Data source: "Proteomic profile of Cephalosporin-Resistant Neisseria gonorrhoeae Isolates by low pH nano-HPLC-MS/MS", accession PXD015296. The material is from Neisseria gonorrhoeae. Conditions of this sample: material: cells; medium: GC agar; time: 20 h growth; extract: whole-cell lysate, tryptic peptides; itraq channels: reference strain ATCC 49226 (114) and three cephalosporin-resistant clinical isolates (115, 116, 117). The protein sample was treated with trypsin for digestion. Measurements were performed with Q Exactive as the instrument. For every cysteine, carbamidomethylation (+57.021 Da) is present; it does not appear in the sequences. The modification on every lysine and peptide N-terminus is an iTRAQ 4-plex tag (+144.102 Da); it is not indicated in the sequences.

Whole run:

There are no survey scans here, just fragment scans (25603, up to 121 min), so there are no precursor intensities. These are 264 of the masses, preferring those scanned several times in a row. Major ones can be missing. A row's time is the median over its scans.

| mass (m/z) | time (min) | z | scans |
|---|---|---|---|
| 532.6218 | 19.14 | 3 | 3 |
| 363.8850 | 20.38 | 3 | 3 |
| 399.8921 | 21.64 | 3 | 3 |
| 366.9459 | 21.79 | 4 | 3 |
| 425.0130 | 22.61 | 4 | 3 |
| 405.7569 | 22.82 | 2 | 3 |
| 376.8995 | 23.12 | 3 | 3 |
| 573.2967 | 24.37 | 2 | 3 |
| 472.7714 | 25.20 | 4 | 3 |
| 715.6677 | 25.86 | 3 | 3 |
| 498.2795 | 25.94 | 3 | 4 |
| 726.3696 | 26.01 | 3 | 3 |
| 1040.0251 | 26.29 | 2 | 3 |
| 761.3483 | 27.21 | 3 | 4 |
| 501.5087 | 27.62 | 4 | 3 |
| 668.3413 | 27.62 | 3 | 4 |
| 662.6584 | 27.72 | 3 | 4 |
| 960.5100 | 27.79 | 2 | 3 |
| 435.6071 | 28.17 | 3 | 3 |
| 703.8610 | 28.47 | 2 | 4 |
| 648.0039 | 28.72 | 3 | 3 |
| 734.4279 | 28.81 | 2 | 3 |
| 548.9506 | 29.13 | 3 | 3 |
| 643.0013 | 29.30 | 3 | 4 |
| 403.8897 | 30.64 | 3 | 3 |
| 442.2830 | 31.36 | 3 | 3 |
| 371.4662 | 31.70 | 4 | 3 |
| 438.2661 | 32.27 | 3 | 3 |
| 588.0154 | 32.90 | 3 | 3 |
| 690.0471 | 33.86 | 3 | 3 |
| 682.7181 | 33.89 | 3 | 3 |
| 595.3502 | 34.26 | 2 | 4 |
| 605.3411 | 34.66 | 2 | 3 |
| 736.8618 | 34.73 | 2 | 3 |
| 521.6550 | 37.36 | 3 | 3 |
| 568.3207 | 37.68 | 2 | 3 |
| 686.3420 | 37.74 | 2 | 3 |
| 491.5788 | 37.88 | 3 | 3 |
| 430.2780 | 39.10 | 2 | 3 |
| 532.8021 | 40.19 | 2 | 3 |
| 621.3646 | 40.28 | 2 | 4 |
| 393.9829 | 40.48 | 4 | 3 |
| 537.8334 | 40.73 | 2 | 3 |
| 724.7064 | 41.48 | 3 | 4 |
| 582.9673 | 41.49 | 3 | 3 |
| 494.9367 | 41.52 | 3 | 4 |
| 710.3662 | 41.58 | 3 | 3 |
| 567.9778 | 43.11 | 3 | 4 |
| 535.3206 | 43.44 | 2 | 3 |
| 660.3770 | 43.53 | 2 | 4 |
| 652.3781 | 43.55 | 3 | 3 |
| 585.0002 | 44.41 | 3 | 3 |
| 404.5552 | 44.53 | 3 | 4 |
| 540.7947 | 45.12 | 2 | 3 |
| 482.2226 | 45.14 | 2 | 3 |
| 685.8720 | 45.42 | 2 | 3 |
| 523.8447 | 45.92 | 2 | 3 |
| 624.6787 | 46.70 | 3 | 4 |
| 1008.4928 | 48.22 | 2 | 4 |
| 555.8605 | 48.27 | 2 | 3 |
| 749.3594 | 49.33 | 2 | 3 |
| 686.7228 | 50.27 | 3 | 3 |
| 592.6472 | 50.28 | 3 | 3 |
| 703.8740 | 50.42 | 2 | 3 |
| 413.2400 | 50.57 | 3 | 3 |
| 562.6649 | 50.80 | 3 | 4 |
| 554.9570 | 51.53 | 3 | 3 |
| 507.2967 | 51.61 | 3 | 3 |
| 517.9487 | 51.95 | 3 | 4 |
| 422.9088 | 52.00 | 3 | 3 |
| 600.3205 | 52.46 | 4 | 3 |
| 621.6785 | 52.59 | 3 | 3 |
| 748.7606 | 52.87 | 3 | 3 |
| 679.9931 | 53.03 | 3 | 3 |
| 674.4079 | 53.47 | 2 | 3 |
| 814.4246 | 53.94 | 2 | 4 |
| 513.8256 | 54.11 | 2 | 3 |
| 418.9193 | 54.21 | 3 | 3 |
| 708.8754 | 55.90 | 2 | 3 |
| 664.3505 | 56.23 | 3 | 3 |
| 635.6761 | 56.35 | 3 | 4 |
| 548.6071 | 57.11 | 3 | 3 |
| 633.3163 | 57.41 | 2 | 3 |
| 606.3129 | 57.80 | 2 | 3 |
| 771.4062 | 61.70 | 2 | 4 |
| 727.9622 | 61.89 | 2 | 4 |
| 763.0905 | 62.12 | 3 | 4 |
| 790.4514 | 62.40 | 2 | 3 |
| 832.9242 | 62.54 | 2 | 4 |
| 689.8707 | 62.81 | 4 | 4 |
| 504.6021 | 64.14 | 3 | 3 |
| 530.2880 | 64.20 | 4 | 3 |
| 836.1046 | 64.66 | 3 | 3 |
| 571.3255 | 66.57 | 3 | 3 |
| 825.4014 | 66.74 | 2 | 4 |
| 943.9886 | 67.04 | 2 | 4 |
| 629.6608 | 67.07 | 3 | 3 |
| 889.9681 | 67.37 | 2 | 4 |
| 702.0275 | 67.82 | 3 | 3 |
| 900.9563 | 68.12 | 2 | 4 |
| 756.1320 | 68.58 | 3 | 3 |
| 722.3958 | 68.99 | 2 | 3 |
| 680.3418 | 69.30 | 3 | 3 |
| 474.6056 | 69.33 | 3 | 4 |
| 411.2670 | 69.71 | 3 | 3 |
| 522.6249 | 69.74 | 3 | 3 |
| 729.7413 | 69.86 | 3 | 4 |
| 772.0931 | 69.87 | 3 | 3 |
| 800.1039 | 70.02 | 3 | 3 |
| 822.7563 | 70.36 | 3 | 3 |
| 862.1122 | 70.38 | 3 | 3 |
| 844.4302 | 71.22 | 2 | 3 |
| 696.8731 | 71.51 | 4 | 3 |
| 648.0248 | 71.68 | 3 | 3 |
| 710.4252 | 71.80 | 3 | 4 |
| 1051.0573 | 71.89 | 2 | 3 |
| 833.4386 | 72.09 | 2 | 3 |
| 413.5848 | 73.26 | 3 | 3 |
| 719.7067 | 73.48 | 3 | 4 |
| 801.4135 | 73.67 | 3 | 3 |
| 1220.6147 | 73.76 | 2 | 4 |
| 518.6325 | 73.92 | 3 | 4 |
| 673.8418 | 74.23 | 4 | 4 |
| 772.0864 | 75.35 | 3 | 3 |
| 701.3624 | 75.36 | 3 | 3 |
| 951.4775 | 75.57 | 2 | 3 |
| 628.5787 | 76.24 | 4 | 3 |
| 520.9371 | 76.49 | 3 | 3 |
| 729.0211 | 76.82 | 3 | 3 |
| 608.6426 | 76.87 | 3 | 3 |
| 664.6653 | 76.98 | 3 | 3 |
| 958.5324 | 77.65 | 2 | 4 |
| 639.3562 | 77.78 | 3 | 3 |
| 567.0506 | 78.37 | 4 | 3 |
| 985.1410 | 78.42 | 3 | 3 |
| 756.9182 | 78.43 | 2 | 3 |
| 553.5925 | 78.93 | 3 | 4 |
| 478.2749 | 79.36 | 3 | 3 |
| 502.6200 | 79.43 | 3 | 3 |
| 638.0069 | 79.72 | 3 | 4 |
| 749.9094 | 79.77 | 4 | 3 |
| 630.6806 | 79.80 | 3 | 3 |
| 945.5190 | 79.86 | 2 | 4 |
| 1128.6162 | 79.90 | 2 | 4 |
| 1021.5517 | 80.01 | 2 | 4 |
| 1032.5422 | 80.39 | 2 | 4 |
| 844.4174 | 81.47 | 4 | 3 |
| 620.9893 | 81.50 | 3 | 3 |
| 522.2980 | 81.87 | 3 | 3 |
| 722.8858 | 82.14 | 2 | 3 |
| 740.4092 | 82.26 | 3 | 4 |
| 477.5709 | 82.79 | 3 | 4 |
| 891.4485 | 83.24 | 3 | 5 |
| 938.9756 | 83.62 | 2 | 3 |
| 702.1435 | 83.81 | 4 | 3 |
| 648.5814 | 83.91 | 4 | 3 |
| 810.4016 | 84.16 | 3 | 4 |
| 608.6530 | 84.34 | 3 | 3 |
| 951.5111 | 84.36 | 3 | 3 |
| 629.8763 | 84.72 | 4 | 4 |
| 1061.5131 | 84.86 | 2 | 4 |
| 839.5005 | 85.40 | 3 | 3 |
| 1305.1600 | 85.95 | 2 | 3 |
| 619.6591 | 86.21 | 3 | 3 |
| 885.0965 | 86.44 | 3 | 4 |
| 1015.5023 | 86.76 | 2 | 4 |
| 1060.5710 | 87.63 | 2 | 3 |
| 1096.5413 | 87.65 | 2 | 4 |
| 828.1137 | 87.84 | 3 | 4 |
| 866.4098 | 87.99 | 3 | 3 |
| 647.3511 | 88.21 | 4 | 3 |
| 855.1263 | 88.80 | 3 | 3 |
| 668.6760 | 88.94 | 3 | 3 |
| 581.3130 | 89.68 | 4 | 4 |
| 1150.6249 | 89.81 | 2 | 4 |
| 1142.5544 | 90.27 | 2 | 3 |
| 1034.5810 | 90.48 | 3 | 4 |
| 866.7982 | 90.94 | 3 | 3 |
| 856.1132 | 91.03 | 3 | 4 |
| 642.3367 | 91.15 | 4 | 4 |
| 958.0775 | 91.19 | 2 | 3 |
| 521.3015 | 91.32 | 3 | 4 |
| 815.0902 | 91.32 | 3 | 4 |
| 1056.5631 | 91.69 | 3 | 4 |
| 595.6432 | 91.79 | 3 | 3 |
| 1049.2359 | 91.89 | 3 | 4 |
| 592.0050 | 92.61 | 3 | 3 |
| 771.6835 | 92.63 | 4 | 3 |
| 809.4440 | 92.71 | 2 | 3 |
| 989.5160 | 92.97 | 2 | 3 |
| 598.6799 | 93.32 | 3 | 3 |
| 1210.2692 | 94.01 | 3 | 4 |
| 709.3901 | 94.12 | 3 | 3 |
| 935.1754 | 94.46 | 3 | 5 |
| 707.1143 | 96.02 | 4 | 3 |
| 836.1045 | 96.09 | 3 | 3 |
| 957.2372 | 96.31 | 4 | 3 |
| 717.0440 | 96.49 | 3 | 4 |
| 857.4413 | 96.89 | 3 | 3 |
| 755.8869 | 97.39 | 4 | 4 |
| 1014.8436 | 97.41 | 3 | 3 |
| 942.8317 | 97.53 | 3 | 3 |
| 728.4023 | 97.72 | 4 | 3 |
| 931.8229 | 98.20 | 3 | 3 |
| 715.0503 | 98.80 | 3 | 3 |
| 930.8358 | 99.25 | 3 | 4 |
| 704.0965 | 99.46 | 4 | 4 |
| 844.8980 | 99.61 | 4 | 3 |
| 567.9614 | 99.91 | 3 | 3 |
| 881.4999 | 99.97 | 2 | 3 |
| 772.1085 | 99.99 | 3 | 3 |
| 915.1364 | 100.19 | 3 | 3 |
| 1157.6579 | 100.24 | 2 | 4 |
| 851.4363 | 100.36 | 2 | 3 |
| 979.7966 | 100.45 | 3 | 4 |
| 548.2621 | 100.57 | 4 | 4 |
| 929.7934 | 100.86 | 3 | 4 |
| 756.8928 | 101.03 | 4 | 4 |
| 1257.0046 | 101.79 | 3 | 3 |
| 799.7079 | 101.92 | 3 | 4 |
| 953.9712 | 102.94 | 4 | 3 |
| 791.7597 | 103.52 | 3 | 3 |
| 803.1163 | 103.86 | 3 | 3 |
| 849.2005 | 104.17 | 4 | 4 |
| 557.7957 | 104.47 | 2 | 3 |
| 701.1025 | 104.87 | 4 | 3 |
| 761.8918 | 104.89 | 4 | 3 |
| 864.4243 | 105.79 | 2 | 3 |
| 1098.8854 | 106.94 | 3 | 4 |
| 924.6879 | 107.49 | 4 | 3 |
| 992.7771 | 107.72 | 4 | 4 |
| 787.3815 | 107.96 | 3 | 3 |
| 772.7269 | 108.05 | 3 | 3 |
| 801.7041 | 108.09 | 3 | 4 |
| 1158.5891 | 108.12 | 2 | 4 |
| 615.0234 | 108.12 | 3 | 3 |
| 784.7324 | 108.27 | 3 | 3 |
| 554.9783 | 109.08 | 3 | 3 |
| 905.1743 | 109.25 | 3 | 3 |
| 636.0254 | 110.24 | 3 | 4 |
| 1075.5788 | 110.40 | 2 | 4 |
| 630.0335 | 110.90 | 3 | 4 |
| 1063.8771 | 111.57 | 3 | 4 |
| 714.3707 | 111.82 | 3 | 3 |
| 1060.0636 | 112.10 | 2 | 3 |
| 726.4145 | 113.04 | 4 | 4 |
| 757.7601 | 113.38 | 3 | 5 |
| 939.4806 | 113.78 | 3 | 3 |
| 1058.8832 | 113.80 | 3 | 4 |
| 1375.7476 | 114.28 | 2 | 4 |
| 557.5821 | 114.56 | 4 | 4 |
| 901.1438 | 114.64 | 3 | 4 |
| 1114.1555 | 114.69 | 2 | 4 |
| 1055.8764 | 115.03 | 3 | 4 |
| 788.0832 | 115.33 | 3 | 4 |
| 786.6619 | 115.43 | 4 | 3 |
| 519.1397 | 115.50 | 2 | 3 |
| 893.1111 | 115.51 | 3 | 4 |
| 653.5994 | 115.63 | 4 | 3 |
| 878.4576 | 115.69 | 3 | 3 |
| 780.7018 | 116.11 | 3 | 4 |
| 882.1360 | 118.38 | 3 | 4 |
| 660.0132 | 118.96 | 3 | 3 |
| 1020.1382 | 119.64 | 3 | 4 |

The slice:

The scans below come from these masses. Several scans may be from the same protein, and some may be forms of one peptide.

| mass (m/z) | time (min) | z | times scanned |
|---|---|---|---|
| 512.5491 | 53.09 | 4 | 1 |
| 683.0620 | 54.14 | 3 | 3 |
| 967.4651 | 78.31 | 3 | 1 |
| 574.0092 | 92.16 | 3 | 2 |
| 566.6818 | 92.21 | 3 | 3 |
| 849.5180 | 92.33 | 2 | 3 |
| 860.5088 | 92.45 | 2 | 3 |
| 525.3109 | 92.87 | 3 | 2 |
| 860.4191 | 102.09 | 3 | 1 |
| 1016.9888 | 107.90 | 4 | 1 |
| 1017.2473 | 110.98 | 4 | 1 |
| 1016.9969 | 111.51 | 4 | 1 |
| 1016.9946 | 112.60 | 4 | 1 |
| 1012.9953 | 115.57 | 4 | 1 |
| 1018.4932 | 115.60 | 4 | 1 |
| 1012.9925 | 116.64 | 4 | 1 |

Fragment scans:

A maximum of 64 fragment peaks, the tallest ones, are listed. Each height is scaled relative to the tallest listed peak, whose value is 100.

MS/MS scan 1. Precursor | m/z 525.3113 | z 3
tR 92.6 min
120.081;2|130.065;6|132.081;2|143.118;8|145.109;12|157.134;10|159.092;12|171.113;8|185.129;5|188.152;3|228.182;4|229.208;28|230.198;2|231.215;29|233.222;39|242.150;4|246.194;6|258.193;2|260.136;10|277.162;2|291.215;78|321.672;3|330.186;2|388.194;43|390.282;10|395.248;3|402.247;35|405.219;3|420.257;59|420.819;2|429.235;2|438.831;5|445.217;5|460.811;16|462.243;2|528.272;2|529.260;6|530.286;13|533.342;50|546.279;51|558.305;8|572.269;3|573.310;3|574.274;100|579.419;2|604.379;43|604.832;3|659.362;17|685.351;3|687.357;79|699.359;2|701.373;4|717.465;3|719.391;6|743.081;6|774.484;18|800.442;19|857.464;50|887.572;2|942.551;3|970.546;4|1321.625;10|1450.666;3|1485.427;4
Annotated peaks:
y1	291.22
y2	420.26
y3	533.34
y4	604.38
y5	717.47
y6	774.48
y7	887.57
b1	260.14
b2	388.19
b3	574.27
b4	687.36
b5	800.44
b6	857.46
b7	970.55
y2-H2O	402.25
a3	546.28
a4	659.36
a7	942.55
int(LG-CO)	143.12
int(LA-CO)	157.13
int(LG)	171.11
int(LA)	185.13
int(GLA)	242.15
Imm-W	159.09
tag ion	145.11
Ranked matches:
#1 DQWLLGLALEK - 99%
Protein: DNA gyrase subunit B (gyrB, Q5F5Z6)

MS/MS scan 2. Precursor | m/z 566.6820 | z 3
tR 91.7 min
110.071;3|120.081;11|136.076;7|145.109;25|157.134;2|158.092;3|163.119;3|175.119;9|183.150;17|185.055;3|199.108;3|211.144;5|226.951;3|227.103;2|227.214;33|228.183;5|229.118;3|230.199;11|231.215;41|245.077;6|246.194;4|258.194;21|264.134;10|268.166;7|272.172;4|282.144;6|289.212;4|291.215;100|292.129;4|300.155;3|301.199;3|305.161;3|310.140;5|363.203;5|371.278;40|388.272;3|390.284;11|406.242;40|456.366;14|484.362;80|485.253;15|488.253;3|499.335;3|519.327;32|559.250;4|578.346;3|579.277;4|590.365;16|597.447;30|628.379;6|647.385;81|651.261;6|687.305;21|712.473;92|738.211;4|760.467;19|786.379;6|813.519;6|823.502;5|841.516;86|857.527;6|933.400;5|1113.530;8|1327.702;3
Annotated peaks:
y1	291.22
y2	406.24
y3	519.33
y4	590.37
y5	647.39
y6	760.47
y7	857.53
b1	258.19
b2	371.28
b3	484.36
b4	597.45
b5	712.47
b6	841.52
b6-H2O	823.50
a1	230.20
a3	456.37
a6	813.52
int(PL-CO)	183.15
int(EP-CO)	199.11
int(PL)	211.14
int(EP)	227.10
int(LD)	229.12
int(DE)	245.08
int(PLG)	268.17
int(ALD)	300.16
tag ion	145.11
Ranked matches:
#1 ILLLDEPLGALDK - 99%
Protein: Spermidine/putrescine import ATP-binding protein PotA (potA, A0AAQ1E1T5)

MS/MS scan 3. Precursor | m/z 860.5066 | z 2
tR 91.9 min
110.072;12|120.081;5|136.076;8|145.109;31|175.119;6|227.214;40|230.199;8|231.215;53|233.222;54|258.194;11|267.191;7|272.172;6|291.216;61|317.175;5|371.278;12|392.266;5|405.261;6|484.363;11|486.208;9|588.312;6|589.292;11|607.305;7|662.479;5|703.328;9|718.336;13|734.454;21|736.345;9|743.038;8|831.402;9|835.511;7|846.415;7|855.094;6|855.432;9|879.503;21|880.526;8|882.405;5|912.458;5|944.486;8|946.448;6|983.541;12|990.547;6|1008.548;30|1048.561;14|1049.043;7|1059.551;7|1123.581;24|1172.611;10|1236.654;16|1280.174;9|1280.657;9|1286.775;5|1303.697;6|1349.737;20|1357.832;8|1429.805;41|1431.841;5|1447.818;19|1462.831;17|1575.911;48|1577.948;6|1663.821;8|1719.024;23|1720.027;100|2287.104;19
Relative to scan 2, this peptide measures about 21.97 Da heavier. Shared peaks include that scan's b1, b2, b3 and y1.
Annotated peaks:
y1	291.22
y8	1008.55
y9	1123.58
y10	1236.65
y11	1349.74
y12	1462.83
b1	258.19
b2	371.28
b3	484.36
b12	1429.81
y8-H2O	990.55
a1	230.20
tag ion	145.11
Ranked matches:
#1 ILLLDEPLGALDK, carrying a sodium ion in place of a proton (+21.982 Da) at an undetermined site - 90%
Protein: Spermidine/putrescine import ATP-binding protein PotA (potA, A0AAQ1E1T5)

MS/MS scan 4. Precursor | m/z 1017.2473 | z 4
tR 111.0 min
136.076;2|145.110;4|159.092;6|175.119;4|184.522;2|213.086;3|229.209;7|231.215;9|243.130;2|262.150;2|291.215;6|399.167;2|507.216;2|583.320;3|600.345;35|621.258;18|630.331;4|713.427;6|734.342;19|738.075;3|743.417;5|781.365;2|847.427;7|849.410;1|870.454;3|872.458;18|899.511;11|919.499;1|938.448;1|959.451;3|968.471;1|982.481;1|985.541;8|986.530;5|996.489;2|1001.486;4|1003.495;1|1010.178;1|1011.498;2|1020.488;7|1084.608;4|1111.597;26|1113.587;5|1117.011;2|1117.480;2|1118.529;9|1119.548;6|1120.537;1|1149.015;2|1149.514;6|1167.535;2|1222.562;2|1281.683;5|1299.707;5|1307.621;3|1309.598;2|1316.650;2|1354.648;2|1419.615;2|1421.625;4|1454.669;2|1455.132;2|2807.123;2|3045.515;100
Annotated peaks:
y1	175.12
y7	781.37
y12	1419.62
y20++	1149.02
b4	630.33
b5	743.42
b6	872.46
b7	985.54
b8	1084.61
b10	1299.71
y10-H2O	1149.51
y20-CH4SO++	1117.01
b10-H2O	1281.68
tag ion	145.11
Ranked matches:
#1 QQTQLELVNTLEQVGVTCIM[Oxidation]VTHDQEEAMTMATR selected as M+1 - 85%
Protein: Spermidine/putrescine import ATP-binding protein PotA (potA, A0AAQ1E1T5)

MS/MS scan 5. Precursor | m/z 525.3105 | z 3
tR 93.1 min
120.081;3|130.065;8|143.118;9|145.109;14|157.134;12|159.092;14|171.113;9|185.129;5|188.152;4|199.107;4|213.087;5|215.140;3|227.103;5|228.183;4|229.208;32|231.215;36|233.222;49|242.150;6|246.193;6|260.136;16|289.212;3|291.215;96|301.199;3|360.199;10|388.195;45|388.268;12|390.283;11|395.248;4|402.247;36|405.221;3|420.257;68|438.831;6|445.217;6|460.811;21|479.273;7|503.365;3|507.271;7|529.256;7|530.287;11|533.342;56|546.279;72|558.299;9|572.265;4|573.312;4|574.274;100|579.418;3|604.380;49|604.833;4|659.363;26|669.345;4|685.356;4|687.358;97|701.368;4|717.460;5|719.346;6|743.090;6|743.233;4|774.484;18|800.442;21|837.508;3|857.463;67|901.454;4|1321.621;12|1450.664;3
The same precursor as scan 1. Recurring here: that scan's b5, b6, y1, y2, y3, y4, y5 and y6.
Annotated peaks:
y1	291.22
y2	420.26
y3	533.34
y4	604.38
y5	717.46
y6	774.48
b1	260.14
b2	388.20
b3	574.27
b4	687.36
b5	800.44
b6	857.46
y2-H2O	402.25
b4-H2O	669.35
a2	360.20
a3	546.28
a4	659.36
int(LG-CO)	143.12
int(LA-CO)	157.13
int(LG)	171.11
int(LA)	185.13
int(GLA)	242.15
Imm-W	159.09
tag ion	145.11
Ranked matches:
#1 DQWLLGLALEK - 99%
Protein: DNA gyrase subunit B (gyrB, Q5F5Z6)

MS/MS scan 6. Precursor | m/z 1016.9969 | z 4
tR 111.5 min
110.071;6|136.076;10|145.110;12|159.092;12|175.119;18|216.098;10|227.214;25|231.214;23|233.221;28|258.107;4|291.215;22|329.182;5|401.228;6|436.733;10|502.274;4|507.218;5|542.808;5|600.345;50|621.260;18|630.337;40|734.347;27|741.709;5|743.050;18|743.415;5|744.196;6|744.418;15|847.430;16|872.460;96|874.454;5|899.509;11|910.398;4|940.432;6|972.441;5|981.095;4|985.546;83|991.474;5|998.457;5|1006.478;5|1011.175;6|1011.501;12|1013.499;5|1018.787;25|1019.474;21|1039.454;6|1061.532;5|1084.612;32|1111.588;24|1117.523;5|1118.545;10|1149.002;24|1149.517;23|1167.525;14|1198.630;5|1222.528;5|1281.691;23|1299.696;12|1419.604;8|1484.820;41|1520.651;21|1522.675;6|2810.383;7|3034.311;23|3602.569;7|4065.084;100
Annotated peaks:
y1	175.12
y8	910.40
y9	1039.45
y10	1167.53
y12	1419.60
y13	1520.65
y16++	940.43
y20++	1149.00
b2	401.23
b3	502.27
b4	630.34
b5	743.42
b6	872.46
b7	985.55
b8	1084.61
b10	1299.70
y10-H2O	1149.52
b10-H2O	1281.69
int(NTL)	329.18
Imm-H	110.07
tag ion	145.11
Ranked matches:
#1 QQTQLELVNTLEQVGVTCIM[Oxidation]VTHDQEEAMTMATR - 90%
Protein: Spermidine/putrescine import ATP-binding protein PotA (potA, A0AAQ1E1T5)

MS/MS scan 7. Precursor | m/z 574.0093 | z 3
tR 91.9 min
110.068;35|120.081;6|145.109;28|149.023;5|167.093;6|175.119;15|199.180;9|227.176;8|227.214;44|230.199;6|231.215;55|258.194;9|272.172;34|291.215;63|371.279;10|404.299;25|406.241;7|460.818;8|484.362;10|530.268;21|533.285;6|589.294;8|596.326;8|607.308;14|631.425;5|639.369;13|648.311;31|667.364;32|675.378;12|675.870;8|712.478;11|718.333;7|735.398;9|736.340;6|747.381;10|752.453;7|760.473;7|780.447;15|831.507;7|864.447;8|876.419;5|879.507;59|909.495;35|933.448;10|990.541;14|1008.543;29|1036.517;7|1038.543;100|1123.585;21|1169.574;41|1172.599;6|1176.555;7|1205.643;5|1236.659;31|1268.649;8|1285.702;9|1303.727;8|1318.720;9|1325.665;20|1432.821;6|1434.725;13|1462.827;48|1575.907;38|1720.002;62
The same neutral mass as scan 3, at another charge and at about the same time. The peaks in common include that scan's b1, b2, b3, y1, y8, y9, y10 and y12.
Annotated peaks:
y1	291.22
y2	406.24
y6	760.47
y8	1008.54
y9	1123.59
y10	1236.66
y11++	675.38
y12	1462.83
b1	258.19
b2	371.28
b3	484.36
b5	712.48
y8-H2O	990.54
a1	230.20
tag ion	145.11
Ranked matches:
#1 ILLLDEPLGALDK plus a sodium ion in place of a proton (+21.982 Da), site not determined - 90%
Protein: Spermidine/putrescine import ATP-binding protein PotA (potA, A0AAQ1E1T5)

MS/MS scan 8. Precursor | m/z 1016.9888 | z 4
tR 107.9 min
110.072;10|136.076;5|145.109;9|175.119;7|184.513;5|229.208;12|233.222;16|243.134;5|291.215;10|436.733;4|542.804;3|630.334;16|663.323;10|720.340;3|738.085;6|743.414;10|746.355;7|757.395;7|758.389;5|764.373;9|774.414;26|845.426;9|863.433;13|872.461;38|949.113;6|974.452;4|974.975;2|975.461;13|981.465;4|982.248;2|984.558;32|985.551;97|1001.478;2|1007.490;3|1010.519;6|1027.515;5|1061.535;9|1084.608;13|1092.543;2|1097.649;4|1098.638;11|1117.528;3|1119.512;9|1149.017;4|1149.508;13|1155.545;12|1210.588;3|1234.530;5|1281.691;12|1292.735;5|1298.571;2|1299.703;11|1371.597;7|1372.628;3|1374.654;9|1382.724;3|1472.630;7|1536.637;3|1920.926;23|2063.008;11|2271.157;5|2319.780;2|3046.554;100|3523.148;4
Annotated peaks:
y1	175.12
y13	1536.64
y20++	1149.02
b4	630.33
b5	743.41
b6	872.46
b7	985.55
b8	1084.61
b10	1299.70
y10-CH4SO	1119.51
y11-CH4SO	1234.53
y12-CH4SO	1371.60
y24-H2O++	1374.65
b10-H2O	1281.69
Imm-H	110.07
tag ion	145.11
Ranked matches:
#1 QQTQLELVNTLEQVGVTCIMVTHDQEEAM[Oxidation]TMATR - 45%
#2 QQTQLELVNTLEQVGVTCIMVTHDQEEAMTM[Oxidation]ATR - 40%
#3 QQTQLELVNTLEQVGVTCIM[Oxidation]VTHDQEEAMTMATR - 5%
Localization is not certain.
Protein: Spermidine/putrescine import ATP-binding protein PotA (potA, A0AAQ1E1T5)

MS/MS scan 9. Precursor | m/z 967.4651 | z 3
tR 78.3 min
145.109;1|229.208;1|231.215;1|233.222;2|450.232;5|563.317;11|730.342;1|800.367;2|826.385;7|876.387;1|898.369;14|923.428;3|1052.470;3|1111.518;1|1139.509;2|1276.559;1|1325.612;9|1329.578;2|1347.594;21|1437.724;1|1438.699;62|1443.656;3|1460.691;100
Annotated peaks:
y7-NH3	898.37
y20-H2O++	1111.52
tag ion	145.11
Ranked matches:
#1 IAIMSDGQLQQVGTPSDVYDYPN[Deamidated]SR selected as M+1 - 15%
#2 IAIMSDGQLQ[Deamidated]QVGTPSDVYDYPNSR selected as M+1 - 15%
#3 IAIMSDGQLQQ[Deamidated]VGTPSDVYDYPNSR selected as M+1 - 10%
#4 IAIMSDGQ[Deamidated]LQQVGTPSDVYDYPNSR selected as M+1 - 10%
Protein: Spermidine/putrescine import ATP-binding protein PotA (potA, A0AAQ1E1T5), if the peptide is right

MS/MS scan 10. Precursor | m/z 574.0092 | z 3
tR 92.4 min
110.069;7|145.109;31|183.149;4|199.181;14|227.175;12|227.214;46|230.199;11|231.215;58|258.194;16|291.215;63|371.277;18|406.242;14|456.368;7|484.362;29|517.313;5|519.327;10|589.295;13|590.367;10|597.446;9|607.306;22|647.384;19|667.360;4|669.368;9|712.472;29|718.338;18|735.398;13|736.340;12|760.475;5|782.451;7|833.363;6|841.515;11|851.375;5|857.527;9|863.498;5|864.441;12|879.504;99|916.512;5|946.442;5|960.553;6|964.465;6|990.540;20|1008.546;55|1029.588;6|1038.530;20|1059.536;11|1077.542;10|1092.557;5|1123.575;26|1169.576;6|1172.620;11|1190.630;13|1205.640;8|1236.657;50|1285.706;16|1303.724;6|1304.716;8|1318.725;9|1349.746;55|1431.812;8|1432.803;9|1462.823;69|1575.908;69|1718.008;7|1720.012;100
The same precursor as scan 7. Recurring here: that scan's b5, y1, y2, y6, y8, y9, y10 and y12.
Annotated peaks:
y1	291.22
y2	406.24
y3	519.33
y4	590.37
y5	647.38
y6	760.48
y7	857.53
y8	1008.55
y9	1123.58
y10	1236.66
y11	1349.75
y12	1462.82
b1	258.19
b2	371.28
b3	484.36
b4	597.45
b5	712.47
b6	863.50
b7	960.55
y8-H2O	990.54
a1	230.20
a3	456.37
precursor	1720.01
int(LL-CO)	199.18
int(LL)	227.18
tag ion	145.11
Ranked matches:
#1 ILLLDEPLGALDK with a sodium ion in place of a proton (+21.982 Da); the site is not settled - 90%
Protein: Spermidine/putrescine import ATP-binding protein PotA (potA, A0AAQ1E1T5)

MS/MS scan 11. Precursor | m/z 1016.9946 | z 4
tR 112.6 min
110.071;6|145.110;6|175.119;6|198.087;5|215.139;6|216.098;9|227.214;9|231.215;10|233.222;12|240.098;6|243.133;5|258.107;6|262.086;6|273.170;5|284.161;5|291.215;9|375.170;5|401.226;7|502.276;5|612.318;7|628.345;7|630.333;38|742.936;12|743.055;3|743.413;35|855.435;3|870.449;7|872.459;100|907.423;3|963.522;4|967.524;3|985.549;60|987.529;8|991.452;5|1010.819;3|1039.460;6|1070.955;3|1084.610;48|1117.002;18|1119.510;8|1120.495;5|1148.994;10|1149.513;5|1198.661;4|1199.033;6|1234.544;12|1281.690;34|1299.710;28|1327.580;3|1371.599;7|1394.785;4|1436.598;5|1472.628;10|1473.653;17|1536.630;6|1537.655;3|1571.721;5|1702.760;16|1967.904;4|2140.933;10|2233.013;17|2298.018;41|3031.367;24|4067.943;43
Annotated peaks:
y1	175.12
y9	1039.46
y18	2140.93
y18++	1070.96
y19++	1120.50
y20++	1148.99
b1	273.17
b2	401.23
b3	502.28
b4	630.33
b5	743.41
b6	872.46
b7	985.55
b8	1084.61
b9	1198.66
b10	1299.71
y10-H2O	1149.51
y15-CH4SO	1702.76
y20-CH4SO	2233.01
y20-CH4SO++	1117.00
b4-H2O	612.32
b6-NH3	855.44
b7-H2O	967.52
b10-H2O	1281.69
b11-H2O	1394.79
int(NT-H2O)	198.09
int(TL)	215.14
int(NT)	216.10
int(EQ-H2O)	240.10
int(LE)	243.13
int(EQ)	258.11
int(TC)	262.09
int(TCI)	375.17
Imm-H	110.07
tag ion	145.11
Ranked matches:
#1 QQTQLELVNTLEQVGVTCIM[Oxidation]VTHDQEEAMTMATR - 45%
#2 QQTQLELVNTLEQVGVTCIMVTHDQEEAM[Oxidation]TMATR - 25%
#3 QQTQLELVNTLEQVGVTCIMVTHDQEEAMTM[Oxidation]ATR - 20%
Localization is not certain.
Protein: Spermidine/putrescine import ATP-binding protein PotA (potA, A0AAQ1E1T5)

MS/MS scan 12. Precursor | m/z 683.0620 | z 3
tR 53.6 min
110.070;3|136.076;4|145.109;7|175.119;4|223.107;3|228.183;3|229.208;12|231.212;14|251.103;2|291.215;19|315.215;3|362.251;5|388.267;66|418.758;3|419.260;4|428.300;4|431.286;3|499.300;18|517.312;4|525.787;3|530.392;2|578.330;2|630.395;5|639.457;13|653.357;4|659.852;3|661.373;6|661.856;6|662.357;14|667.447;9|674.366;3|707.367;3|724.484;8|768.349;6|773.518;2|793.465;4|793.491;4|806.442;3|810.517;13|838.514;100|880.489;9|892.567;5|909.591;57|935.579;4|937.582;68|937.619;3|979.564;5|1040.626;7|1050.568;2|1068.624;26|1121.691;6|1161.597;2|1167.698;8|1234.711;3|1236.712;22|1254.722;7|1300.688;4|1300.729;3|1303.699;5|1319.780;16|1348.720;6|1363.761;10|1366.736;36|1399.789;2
Annotated peaks:
y1	291.22
y2	388.27
y3	517.31
y4	630.40
y5	793.47
y6	880.49
y7	979.56
y10++	662.36
b2	530.39
b3	667.45
b5	838.51
b6	937.58
b7	1068.62
b8	1167.70
b9	1254.72
y3-H2O	499.30
y10-H2O++	653.36
b9-H2O	1236.71
b10-H2O	1399.79
a3	639.46
a5	810.52
a6	909.59
a7	1040.63
int(SY-CO)	223.11
int(SY)	251.10
Imm-H	110.07
Imm-Y	136.08
tag ion	145.11
Ranked matches:
#1 KLHGNVMVSYIEPK - 99%
Protein: DNA gyrase subunit B (gyrB, Q5F5Z6)

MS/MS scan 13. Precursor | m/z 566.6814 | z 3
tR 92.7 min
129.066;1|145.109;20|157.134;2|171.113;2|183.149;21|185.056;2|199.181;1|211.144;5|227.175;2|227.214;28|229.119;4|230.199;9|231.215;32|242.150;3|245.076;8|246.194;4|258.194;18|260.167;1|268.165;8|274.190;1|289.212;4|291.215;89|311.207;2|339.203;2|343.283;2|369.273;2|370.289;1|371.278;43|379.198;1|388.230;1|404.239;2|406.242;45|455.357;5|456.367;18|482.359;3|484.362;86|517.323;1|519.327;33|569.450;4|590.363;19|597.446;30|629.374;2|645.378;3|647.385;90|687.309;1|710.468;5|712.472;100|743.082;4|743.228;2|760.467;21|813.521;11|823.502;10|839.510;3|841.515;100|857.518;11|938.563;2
Same precursor as scan 2. Shared peaks include that scan's b6, y1, y2, y3, y4, y5, y6 and y7.
Annotated peaks:
y1	291.22
y2	406.24
y3	519.33
y3++	260.17
y4	590.36
y5	647.39
y6	760.47
y7	857.52
b1	258.19
b2	371.28
b3	484.36
b4	597.45
b5	712.47
b6	841.52
b7	938.56
y1-NH3	274.19
y2-H2O	388.23
y5-H2O	629.37
y7-H2O	839.51
b6-H2O	823.50
a1	230.20
a2	343.28
a3	456.37
a4	569.45
a6	813.52
int(GA)	129.07
int(LG)	171.11
int(PL-CO)	183.15
int(LL-CO)	199.18
int(PL)	211.14
int(LL)	227.18
int(LD)	229.12
int(LGA)	242.15
int(DE)	245.08
int(PLG)	268.17
int(PLGA)	339.20
tag ion	145.11
Ranked matches:
#1 ILLLDEPLGALDK - 99%
Protein: Spermidine/putrescine import ATP-binding protein PotA (potA, A0AAQ1E1T5)

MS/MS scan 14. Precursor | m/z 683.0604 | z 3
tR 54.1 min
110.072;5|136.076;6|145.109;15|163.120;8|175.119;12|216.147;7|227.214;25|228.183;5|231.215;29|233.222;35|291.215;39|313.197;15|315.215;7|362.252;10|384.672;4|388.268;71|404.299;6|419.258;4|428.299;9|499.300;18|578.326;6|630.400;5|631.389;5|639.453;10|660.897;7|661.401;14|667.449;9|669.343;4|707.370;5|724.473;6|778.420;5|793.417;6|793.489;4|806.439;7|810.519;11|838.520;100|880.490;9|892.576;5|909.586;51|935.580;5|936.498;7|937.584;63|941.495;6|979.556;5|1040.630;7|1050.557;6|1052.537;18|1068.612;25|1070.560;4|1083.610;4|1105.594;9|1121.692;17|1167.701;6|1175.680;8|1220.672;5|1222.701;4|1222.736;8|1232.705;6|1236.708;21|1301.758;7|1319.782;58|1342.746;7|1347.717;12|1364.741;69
Same precursor as scan 12. Recurring here: that scan's b6, b7, b8, y1, y2, y4, y6 and y7.
Annotated peaks:
y1	291.22
y2	388.27
y4	630.40
y6	880.49
y7	979.56
b3	667.45
b4	724.47
b5	838.52
b6	937.58
b7	1068.61
b8	1167.70
y3-H2O	499.30
b9-H2O	1236.71
a3	639.45
a5	810.52
a6	909.59
a7	1040.63
Imm-H	110.07
Imm-Y	136.08
tag ion	145.11
Ranked matches:
#1 KLHGNVMVSYIEPK - 99%
Protein: DNA gyrase subunit B (gyrB, Q5F5Z6)

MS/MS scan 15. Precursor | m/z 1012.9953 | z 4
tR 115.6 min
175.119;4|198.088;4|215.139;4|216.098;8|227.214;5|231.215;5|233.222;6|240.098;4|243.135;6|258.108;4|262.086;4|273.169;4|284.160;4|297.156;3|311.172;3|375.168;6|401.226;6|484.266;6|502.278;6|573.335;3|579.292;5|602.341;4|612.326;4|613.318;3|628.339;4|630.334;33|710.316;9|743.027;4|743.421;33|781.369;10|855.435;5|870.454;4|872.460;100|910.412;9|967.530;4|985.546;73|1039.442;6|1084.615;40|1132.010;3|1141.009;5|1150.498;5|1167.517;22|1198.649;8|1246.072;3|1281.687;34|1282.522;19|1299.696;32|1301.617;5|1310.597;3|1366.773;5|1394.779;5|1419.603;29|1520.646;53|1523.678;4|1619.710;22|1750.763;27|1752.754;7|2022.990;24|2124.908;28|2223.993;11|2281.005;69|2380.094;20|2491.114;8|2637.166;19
Compared with scan 6, the neutral mass is about 16.01 Da lighter. The peaks in common include scan 6's b8, b10, y1, y8, y9, y10, y12 and y13. Shifted by that mass, divided by the ion's charge: that scan's y20++ to 1141.01.
Annotated peaks:
y1	175.12
y5	579.29
y7	781.37
y8	910.41
y9	1039.44
y10	1167.52
y11	1282.52
y12	1419.60
y13	1520.65
y14	1619.71
y15	1750.76
y18	2124.91
y19	2223.99
y20	2281.01
y20++	1141.01
y21	2380.09
y23	2637.17
b1	273.17
b2	401.23
b3	502.28
b4	630.33
b5	743.42
b6	872.46
b7	985.55
b8	1084.62
b9	1198.65
b10	1299.70
y10-NH3	1150.50
y20-H2O++	1132.01
y22-NH3	2491.11
y22-NH3++	1246.07
y23-NH3++	1310.60
b3-H2O	484.27
b4-H2O	612.33
b6-NH3	855.44
b7-H2O	967.53
b10-H2O	1281.69
b11-H2O	1394.78
a4	602.34
int(NT-H2O)	198.09
int(TL)	215.14
int(NT)	216.10
int(EQ-H2O)	240.10
int(LE)	243.14
int(EQ)	258.11
int(TC)	262.09
int(TCI)	375.17
Ranked matches:
#1 QQTQLELVNTLEQVGVTCIMVTHDQEEAMTMATR - 99%
Protein: Spermidine/putrescine import ATP-binding protein PotA (potA, A0AAQ1E1T5)

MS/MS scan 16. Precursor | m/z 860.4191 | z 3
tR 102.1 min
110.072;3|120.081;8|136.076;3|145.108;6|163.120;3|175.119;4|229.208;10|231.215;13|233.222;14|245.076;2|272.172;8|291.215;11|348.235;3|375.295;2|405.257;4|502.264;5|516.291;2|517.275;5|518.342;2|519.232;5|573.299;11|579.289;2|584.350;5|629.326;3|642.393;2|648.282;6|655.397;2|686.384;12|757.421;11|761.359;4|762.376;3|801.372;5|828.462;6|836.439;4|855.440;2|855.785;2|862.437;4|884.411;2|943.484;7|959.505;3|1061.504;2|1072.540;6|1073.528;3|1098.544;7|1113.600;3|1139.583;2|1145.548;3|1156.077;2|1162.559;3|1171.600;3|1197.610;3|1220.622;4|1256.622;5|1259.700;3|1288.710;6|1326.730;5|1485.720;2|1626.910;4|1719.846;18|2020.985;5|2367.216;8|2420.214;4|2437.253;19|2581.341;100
Annotated peaks:
y1	175.12
y2	272.17
y5	629.33
y7	801.37
y9	1061.50
b3	502.26
b4	573.30
b5	686.38
b6	757.42
b7	828.46
b8	943.48
b9	1072.54
b10	1171.60
y8-CH4SO	884.41
y10-CH4SO	1098.54
y11-CH4SO	1197.61
Imm-F	120.08
tag ion	145.11
Ranked matches:
#1 IEDAIAADEVFVTLM[Oxidation]GDEVEPR - 90%
Protein: DNA gyrase subunit B (gyrB, Q5F5Z6)

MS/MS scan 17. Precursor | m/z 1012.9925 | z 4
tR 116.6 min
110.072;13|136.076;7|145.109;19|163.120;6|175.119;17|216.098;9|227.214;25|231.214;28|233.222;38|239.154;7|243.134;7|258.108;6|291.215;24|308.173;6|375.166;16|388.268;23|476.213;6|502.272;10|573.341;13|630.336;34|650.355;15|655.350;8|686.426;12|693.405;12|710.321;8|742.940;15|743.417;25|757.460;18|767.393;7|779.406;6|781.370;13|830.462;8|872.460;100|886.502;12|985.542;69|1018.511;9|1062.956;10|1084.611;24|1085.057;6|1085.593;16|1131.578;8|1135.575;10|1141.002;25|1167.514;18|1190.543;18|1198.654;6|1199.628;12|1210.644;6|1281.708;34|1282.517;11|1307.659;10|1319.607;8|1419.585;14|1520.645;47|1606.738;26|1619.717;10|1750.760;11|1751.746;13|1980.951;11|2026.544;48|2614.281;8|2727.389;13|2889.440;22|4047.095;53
Same precursor as scan 15. The peaks in common include that scan's y1, y7, y10, y12, y13, y14, y15 and y20++.
Annotated peaks:
y1	175.12
y7	781.37
y10	1167.51
y12	1419.59
y13	1520.65
y14	1619.72
y15	1750.76
y18++	1062.96
y20++	1141.00
y21++	1190.54
b3	502.27
b4	630.34
b5	743.42
b6	872.46
b7	985.54
b8	1084.61
b9	1198.65
int(NT)	216.10
int(LE)	243.13
int(EQ)	258.11
Imm-H	110.07
tag ion	145.11
Ranked matches:
#1 QQTQLELVNTLEQVGVTCIMVTHDQEEAMTMATR - 99%
Protein: Spermidine/putrescine import ATP-binding protein PotA (potA, A0AAQ1E1T5)

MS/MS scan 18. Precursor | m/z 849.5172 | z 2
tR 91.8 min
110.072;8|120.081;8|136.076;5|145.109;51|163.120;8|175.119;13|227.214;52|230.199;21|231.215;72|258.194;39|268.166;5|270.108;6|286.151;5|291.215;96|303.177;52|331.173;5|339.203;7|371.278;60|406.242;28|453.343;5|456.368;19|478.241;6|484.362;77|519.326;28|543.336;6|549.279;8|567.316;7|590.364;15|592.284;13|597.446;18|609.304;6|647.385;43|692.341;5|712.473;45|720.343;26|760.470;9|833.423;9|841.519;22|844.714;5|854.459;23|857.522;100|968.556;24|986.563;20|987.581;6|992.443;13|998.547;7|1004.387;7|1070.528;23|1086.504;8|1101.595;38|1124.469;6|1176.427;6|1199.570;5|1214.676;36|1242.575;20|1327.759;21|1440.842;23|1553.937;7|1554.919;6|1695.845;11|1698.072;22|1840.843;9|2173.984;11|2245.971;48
Same neutral mass as scan 13, at another charge. The peaks in common include that scan's b6, y1, y2, y3, y4, y5, y6 and y7.
Annotated peaks:
y1	291.22
y2	406.24
y3	519.33
y4	590.36
y5	647.39
y6	760.47
y7	857.52
y8	986.56
y9	1101.60
y10	1214.68
y11	1327.76
y12	1440.84
b1	258.19
b2	371.28
b3	484.36
b4	597.45
b5	712.47
b6	841.52
y8-H2O	968.56
a1	230.20
a3	456.37
int(PLG)	268.17
int(PLGA)	339.20
int(PLGALD)	567.32
tag ion	145.11
Ranked matches:
#1 ILLLDEPLGALDK - 99%
Protein: Spermidine/putrescine import ATP-binding protein PotA (potA, A0AAQ1E1T5)

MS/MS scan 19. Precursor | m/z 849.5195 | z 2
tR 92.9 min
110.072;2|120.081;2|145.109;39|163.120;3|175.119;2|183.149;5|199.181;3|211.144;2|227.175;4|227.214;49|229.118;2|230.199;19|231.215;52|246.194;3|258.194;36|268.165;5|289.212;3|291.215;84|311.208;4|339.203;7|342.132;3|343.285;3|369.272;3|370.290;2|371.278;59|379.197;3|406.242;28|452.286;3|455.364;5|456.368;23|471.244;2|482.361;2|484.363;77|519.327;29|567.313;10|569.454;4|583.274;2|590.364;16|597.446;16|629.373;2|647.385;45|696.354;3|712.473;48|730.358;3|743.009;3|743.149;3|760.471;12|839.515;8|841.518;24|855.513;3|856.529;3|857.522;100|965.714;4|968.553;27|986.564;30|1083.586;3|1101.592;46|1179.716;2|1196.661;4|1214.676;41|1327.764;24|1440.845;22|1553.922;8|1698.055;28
Same neutral mass as scan 2, in a different charge state. Shared peaks include scan 2's b6, y1, y2, y3, y4, y5, y6 and y7.
Annotated peaks:
y1	291.22
y2	406.24
y3	519.33
y4	590.36
y5	647.39
y6	760.47
y7	857.52
y8	986.56
y9	1101.59
y10	1214.68
y11	1327.76
y12	1440.85
b1	258.19
b2	371.28
b3	484.36
b4	597.45
b5	712.47
b6	841.52
b10	1179.72
y5-H2O	629.37
y7-H2O	839.52
y8-H2O	968.55
y9-H2O	1083.59
y10-H2O	1196.66
a1	230.20
a2	343.29
a3	456.37
a4	569.45
int(PL-CO)	183.15
int(LL-CO)	199.18
int(PL)	211.14
int(LL)	227.18
int(LD)	229.12
int(PLG)	268.17
int(PLGA)	339.20
int(DEP)	342.13
int(PLGAL)	452.29
int(LLDE)	471.24
int(PLGALD)	567.31
tag ion	145.11
Ranked matches:
#1 ILLLDEPLGALDK - 99%
Protein: Spermidine/putrescine import ATP-binding protein PotA (potA, A0AAQ1E1T5)

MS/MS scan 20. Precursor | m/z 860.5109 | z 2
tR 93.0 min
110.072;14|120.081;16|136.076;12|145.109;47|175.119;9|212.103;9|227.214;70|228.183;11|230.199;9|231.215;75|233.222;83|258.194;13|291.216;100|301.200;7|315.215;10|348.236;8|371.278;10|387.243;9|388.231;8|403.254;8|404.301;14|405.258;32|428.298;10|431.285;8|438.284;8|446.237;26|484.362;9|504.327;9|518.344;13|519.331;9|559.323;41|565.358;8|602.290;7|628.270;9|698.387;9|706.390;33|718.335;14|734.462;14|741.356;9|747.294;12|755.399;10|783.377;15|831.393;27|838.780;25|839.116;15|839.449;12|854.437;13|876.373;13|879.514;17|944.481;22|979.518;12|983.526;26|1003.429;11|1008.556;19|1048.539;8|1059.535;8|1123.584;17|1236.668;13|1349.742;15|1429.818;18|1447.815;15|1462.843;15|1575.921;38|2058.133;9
The same neutral mass as scan 7, at another charge. Recurring here: scan 7's b1, b2, b3, y1, y8, y9, y10 and y12.
Annotated peaks:
y1	291.22
y3	519.33
y8	1008.56
y9	1123.58
y10	1236.67
y11	1349.74
y12	1462.84
b1	258.19
b2	371.28
b3	484.36
b12	1429.82
y2-H2O	388.23
a1	230.20
tag ion	145.11
Ranked matches:
#1 ILLLDEPLGALDK plus a sodium ion in place of a proton (+21.982 Da), site not determined - 90%
Protein: Spermidine/putrescine import ATP-binding protein PotA (potA, A0AAQ1E1T5)

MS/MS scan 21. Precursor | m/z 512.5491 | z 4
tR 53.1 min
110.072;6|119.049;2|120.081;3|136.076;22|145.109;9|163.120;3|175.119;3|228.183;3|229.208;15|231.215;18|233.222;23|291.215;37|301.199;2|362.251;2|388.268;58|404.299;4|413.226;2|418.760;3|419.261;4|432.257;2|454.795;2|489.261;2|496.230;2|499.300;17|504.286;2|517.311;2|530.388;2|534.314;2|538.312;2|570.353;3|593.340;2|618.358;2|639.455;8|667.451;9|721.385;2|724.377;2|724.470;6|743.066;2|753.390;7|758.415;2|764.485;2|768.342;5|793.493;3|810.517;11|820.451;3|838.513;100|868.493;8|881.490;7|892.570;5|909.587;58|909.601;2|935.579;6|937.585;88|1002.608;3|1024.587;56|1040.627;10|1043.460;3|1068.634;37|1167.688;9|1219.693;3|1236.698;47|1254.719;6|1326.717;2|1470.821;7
The same neutral mass as scan 12, at another charge and at about the same time. The peaks in common include scan 12's b5, b6, b7, b8, b9, y1, y2 and y3.
Annotated peaks:
y1	291.22
y2	388.27
y3	517.31
b2	530.39
b3	667.45
b4	724.47
b5	838.51
b6	937.59
b7	1068.63
b8	1167.69
b9	1254.72
y3-H2O	499.30
b9-H2O	1236.70
a3	639.46
a5	810.52
a6	909.59
a7	1040.63
Imm-H	110.07
Imm-Y	136.08
tag ion	145.11
Ranked matches:
#1 KLHGNVMVSYIEPK - 99%
Protein: DNA gyrase subunit B (gyrB, Q5F5Z6)

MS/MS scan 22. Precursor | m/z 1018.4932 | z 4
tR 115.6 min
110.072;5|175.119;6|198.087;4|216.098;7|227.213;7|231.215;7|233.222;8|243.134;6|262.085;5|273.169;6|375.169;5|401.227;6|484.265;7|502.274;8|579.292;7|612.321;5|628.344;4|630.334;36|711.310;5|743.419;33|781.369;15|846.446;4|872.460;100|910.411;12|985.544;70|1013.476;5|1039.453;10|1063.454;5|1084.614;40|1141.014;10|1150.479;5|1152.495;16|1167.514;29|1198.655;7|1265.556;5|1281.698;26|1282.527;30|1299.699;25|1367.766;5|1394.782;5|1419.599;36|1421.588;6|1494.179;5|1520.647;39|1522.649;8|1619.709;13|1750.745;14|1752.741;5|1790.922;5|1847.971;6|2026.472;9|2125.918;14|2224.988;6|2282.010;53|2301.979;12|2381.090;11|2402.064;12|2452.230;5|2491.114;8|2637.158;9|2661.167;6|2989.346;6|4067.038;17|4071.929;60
Annotated peaks: none made
Ranked matches: not identified

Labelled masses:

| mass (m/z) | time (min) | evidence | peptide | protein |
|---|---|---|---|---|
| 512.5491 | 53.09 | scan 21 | KLHGNVMVSYIEPK | gyrB |
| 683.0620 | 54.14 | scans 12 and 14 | KLHGNVMVSYIEPK | gyrB |
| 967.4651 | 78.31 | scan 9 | IAIMSDGQLQQVGTPSDVYDYPN[Deamidated]SR selected as M+1 (only a guess) | potA, if the peptide is right |
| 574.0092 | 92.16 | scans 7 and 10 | ILLLDEPLGALDK + a sodium ion in place of a proton (+21.982 Da) (site open) | potA |
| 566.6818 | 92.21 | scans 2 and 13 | ILLLDEPLGALDK | potA |
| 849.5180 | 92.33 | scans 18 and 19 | ILLLDEPLGALDK | potA |
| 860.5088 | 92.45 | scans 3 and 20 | ILLLDEPLGALDK with a sodium ion in place of a proton (+21.982 Da) (unlocalised) | potA |
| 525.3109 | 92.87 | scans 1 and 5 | DQWLLGLALEK | gyrB |
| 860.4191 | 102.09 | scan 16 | IEDAIAADEVFVTLM[Oxidation]GDEVEPR | gyrB |
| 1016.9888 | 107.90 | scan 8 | QQTQLELVNTLEQVGVTCIMVTHDQEEAM[Oxidation]TMATR (site uncertain) | potA |
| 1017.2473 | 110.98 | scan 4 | QQTQLELVNTLEQVGVTCIM[Oxidation]VTHDQEEAMTMATR selected as M+1 | potA |
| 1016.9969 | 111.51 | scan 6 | QQTQLELVNTLEQVGVTCIM[Oxidation]VTHDQEEAMTMATR | potA |
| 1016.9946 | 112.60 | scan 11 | QQTQLELVNTLEQVGVTCIM[Oxidation]VTHDQEEAMTMATR (site uncertain) | potA |
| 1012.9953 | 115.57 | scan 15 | QQTQLELVNTLEQVGVTCIMVTHDQEEAMTMATR | potA |
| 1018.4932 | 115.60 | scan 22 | not assigned | - |
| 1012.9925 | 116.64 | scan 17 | QQTQLELVNTLEQVGVTCIMVTHDQEEAMTMATR | potA |

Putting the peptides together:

- Scans 1, 5, 12, 14, 16 and 21: 3 peptides of DNA gyrase subunit B (gyrB, Q5F5Z6). These scans cover residues 556-566, 659-672 and 759-780 of its 796 residues.
- Scans 2, 3, 4, 6, 7, 8, 10, 11, 13, 15, 17, 18, 19 and 20: 2 peptides of Spermidine/putrescine import ATP-binding protein PotA (potA, A0AAQ1E1T5). These scans cover residues 163-175 and 179-212 of its 374 residues. Scan 9 may belong here too.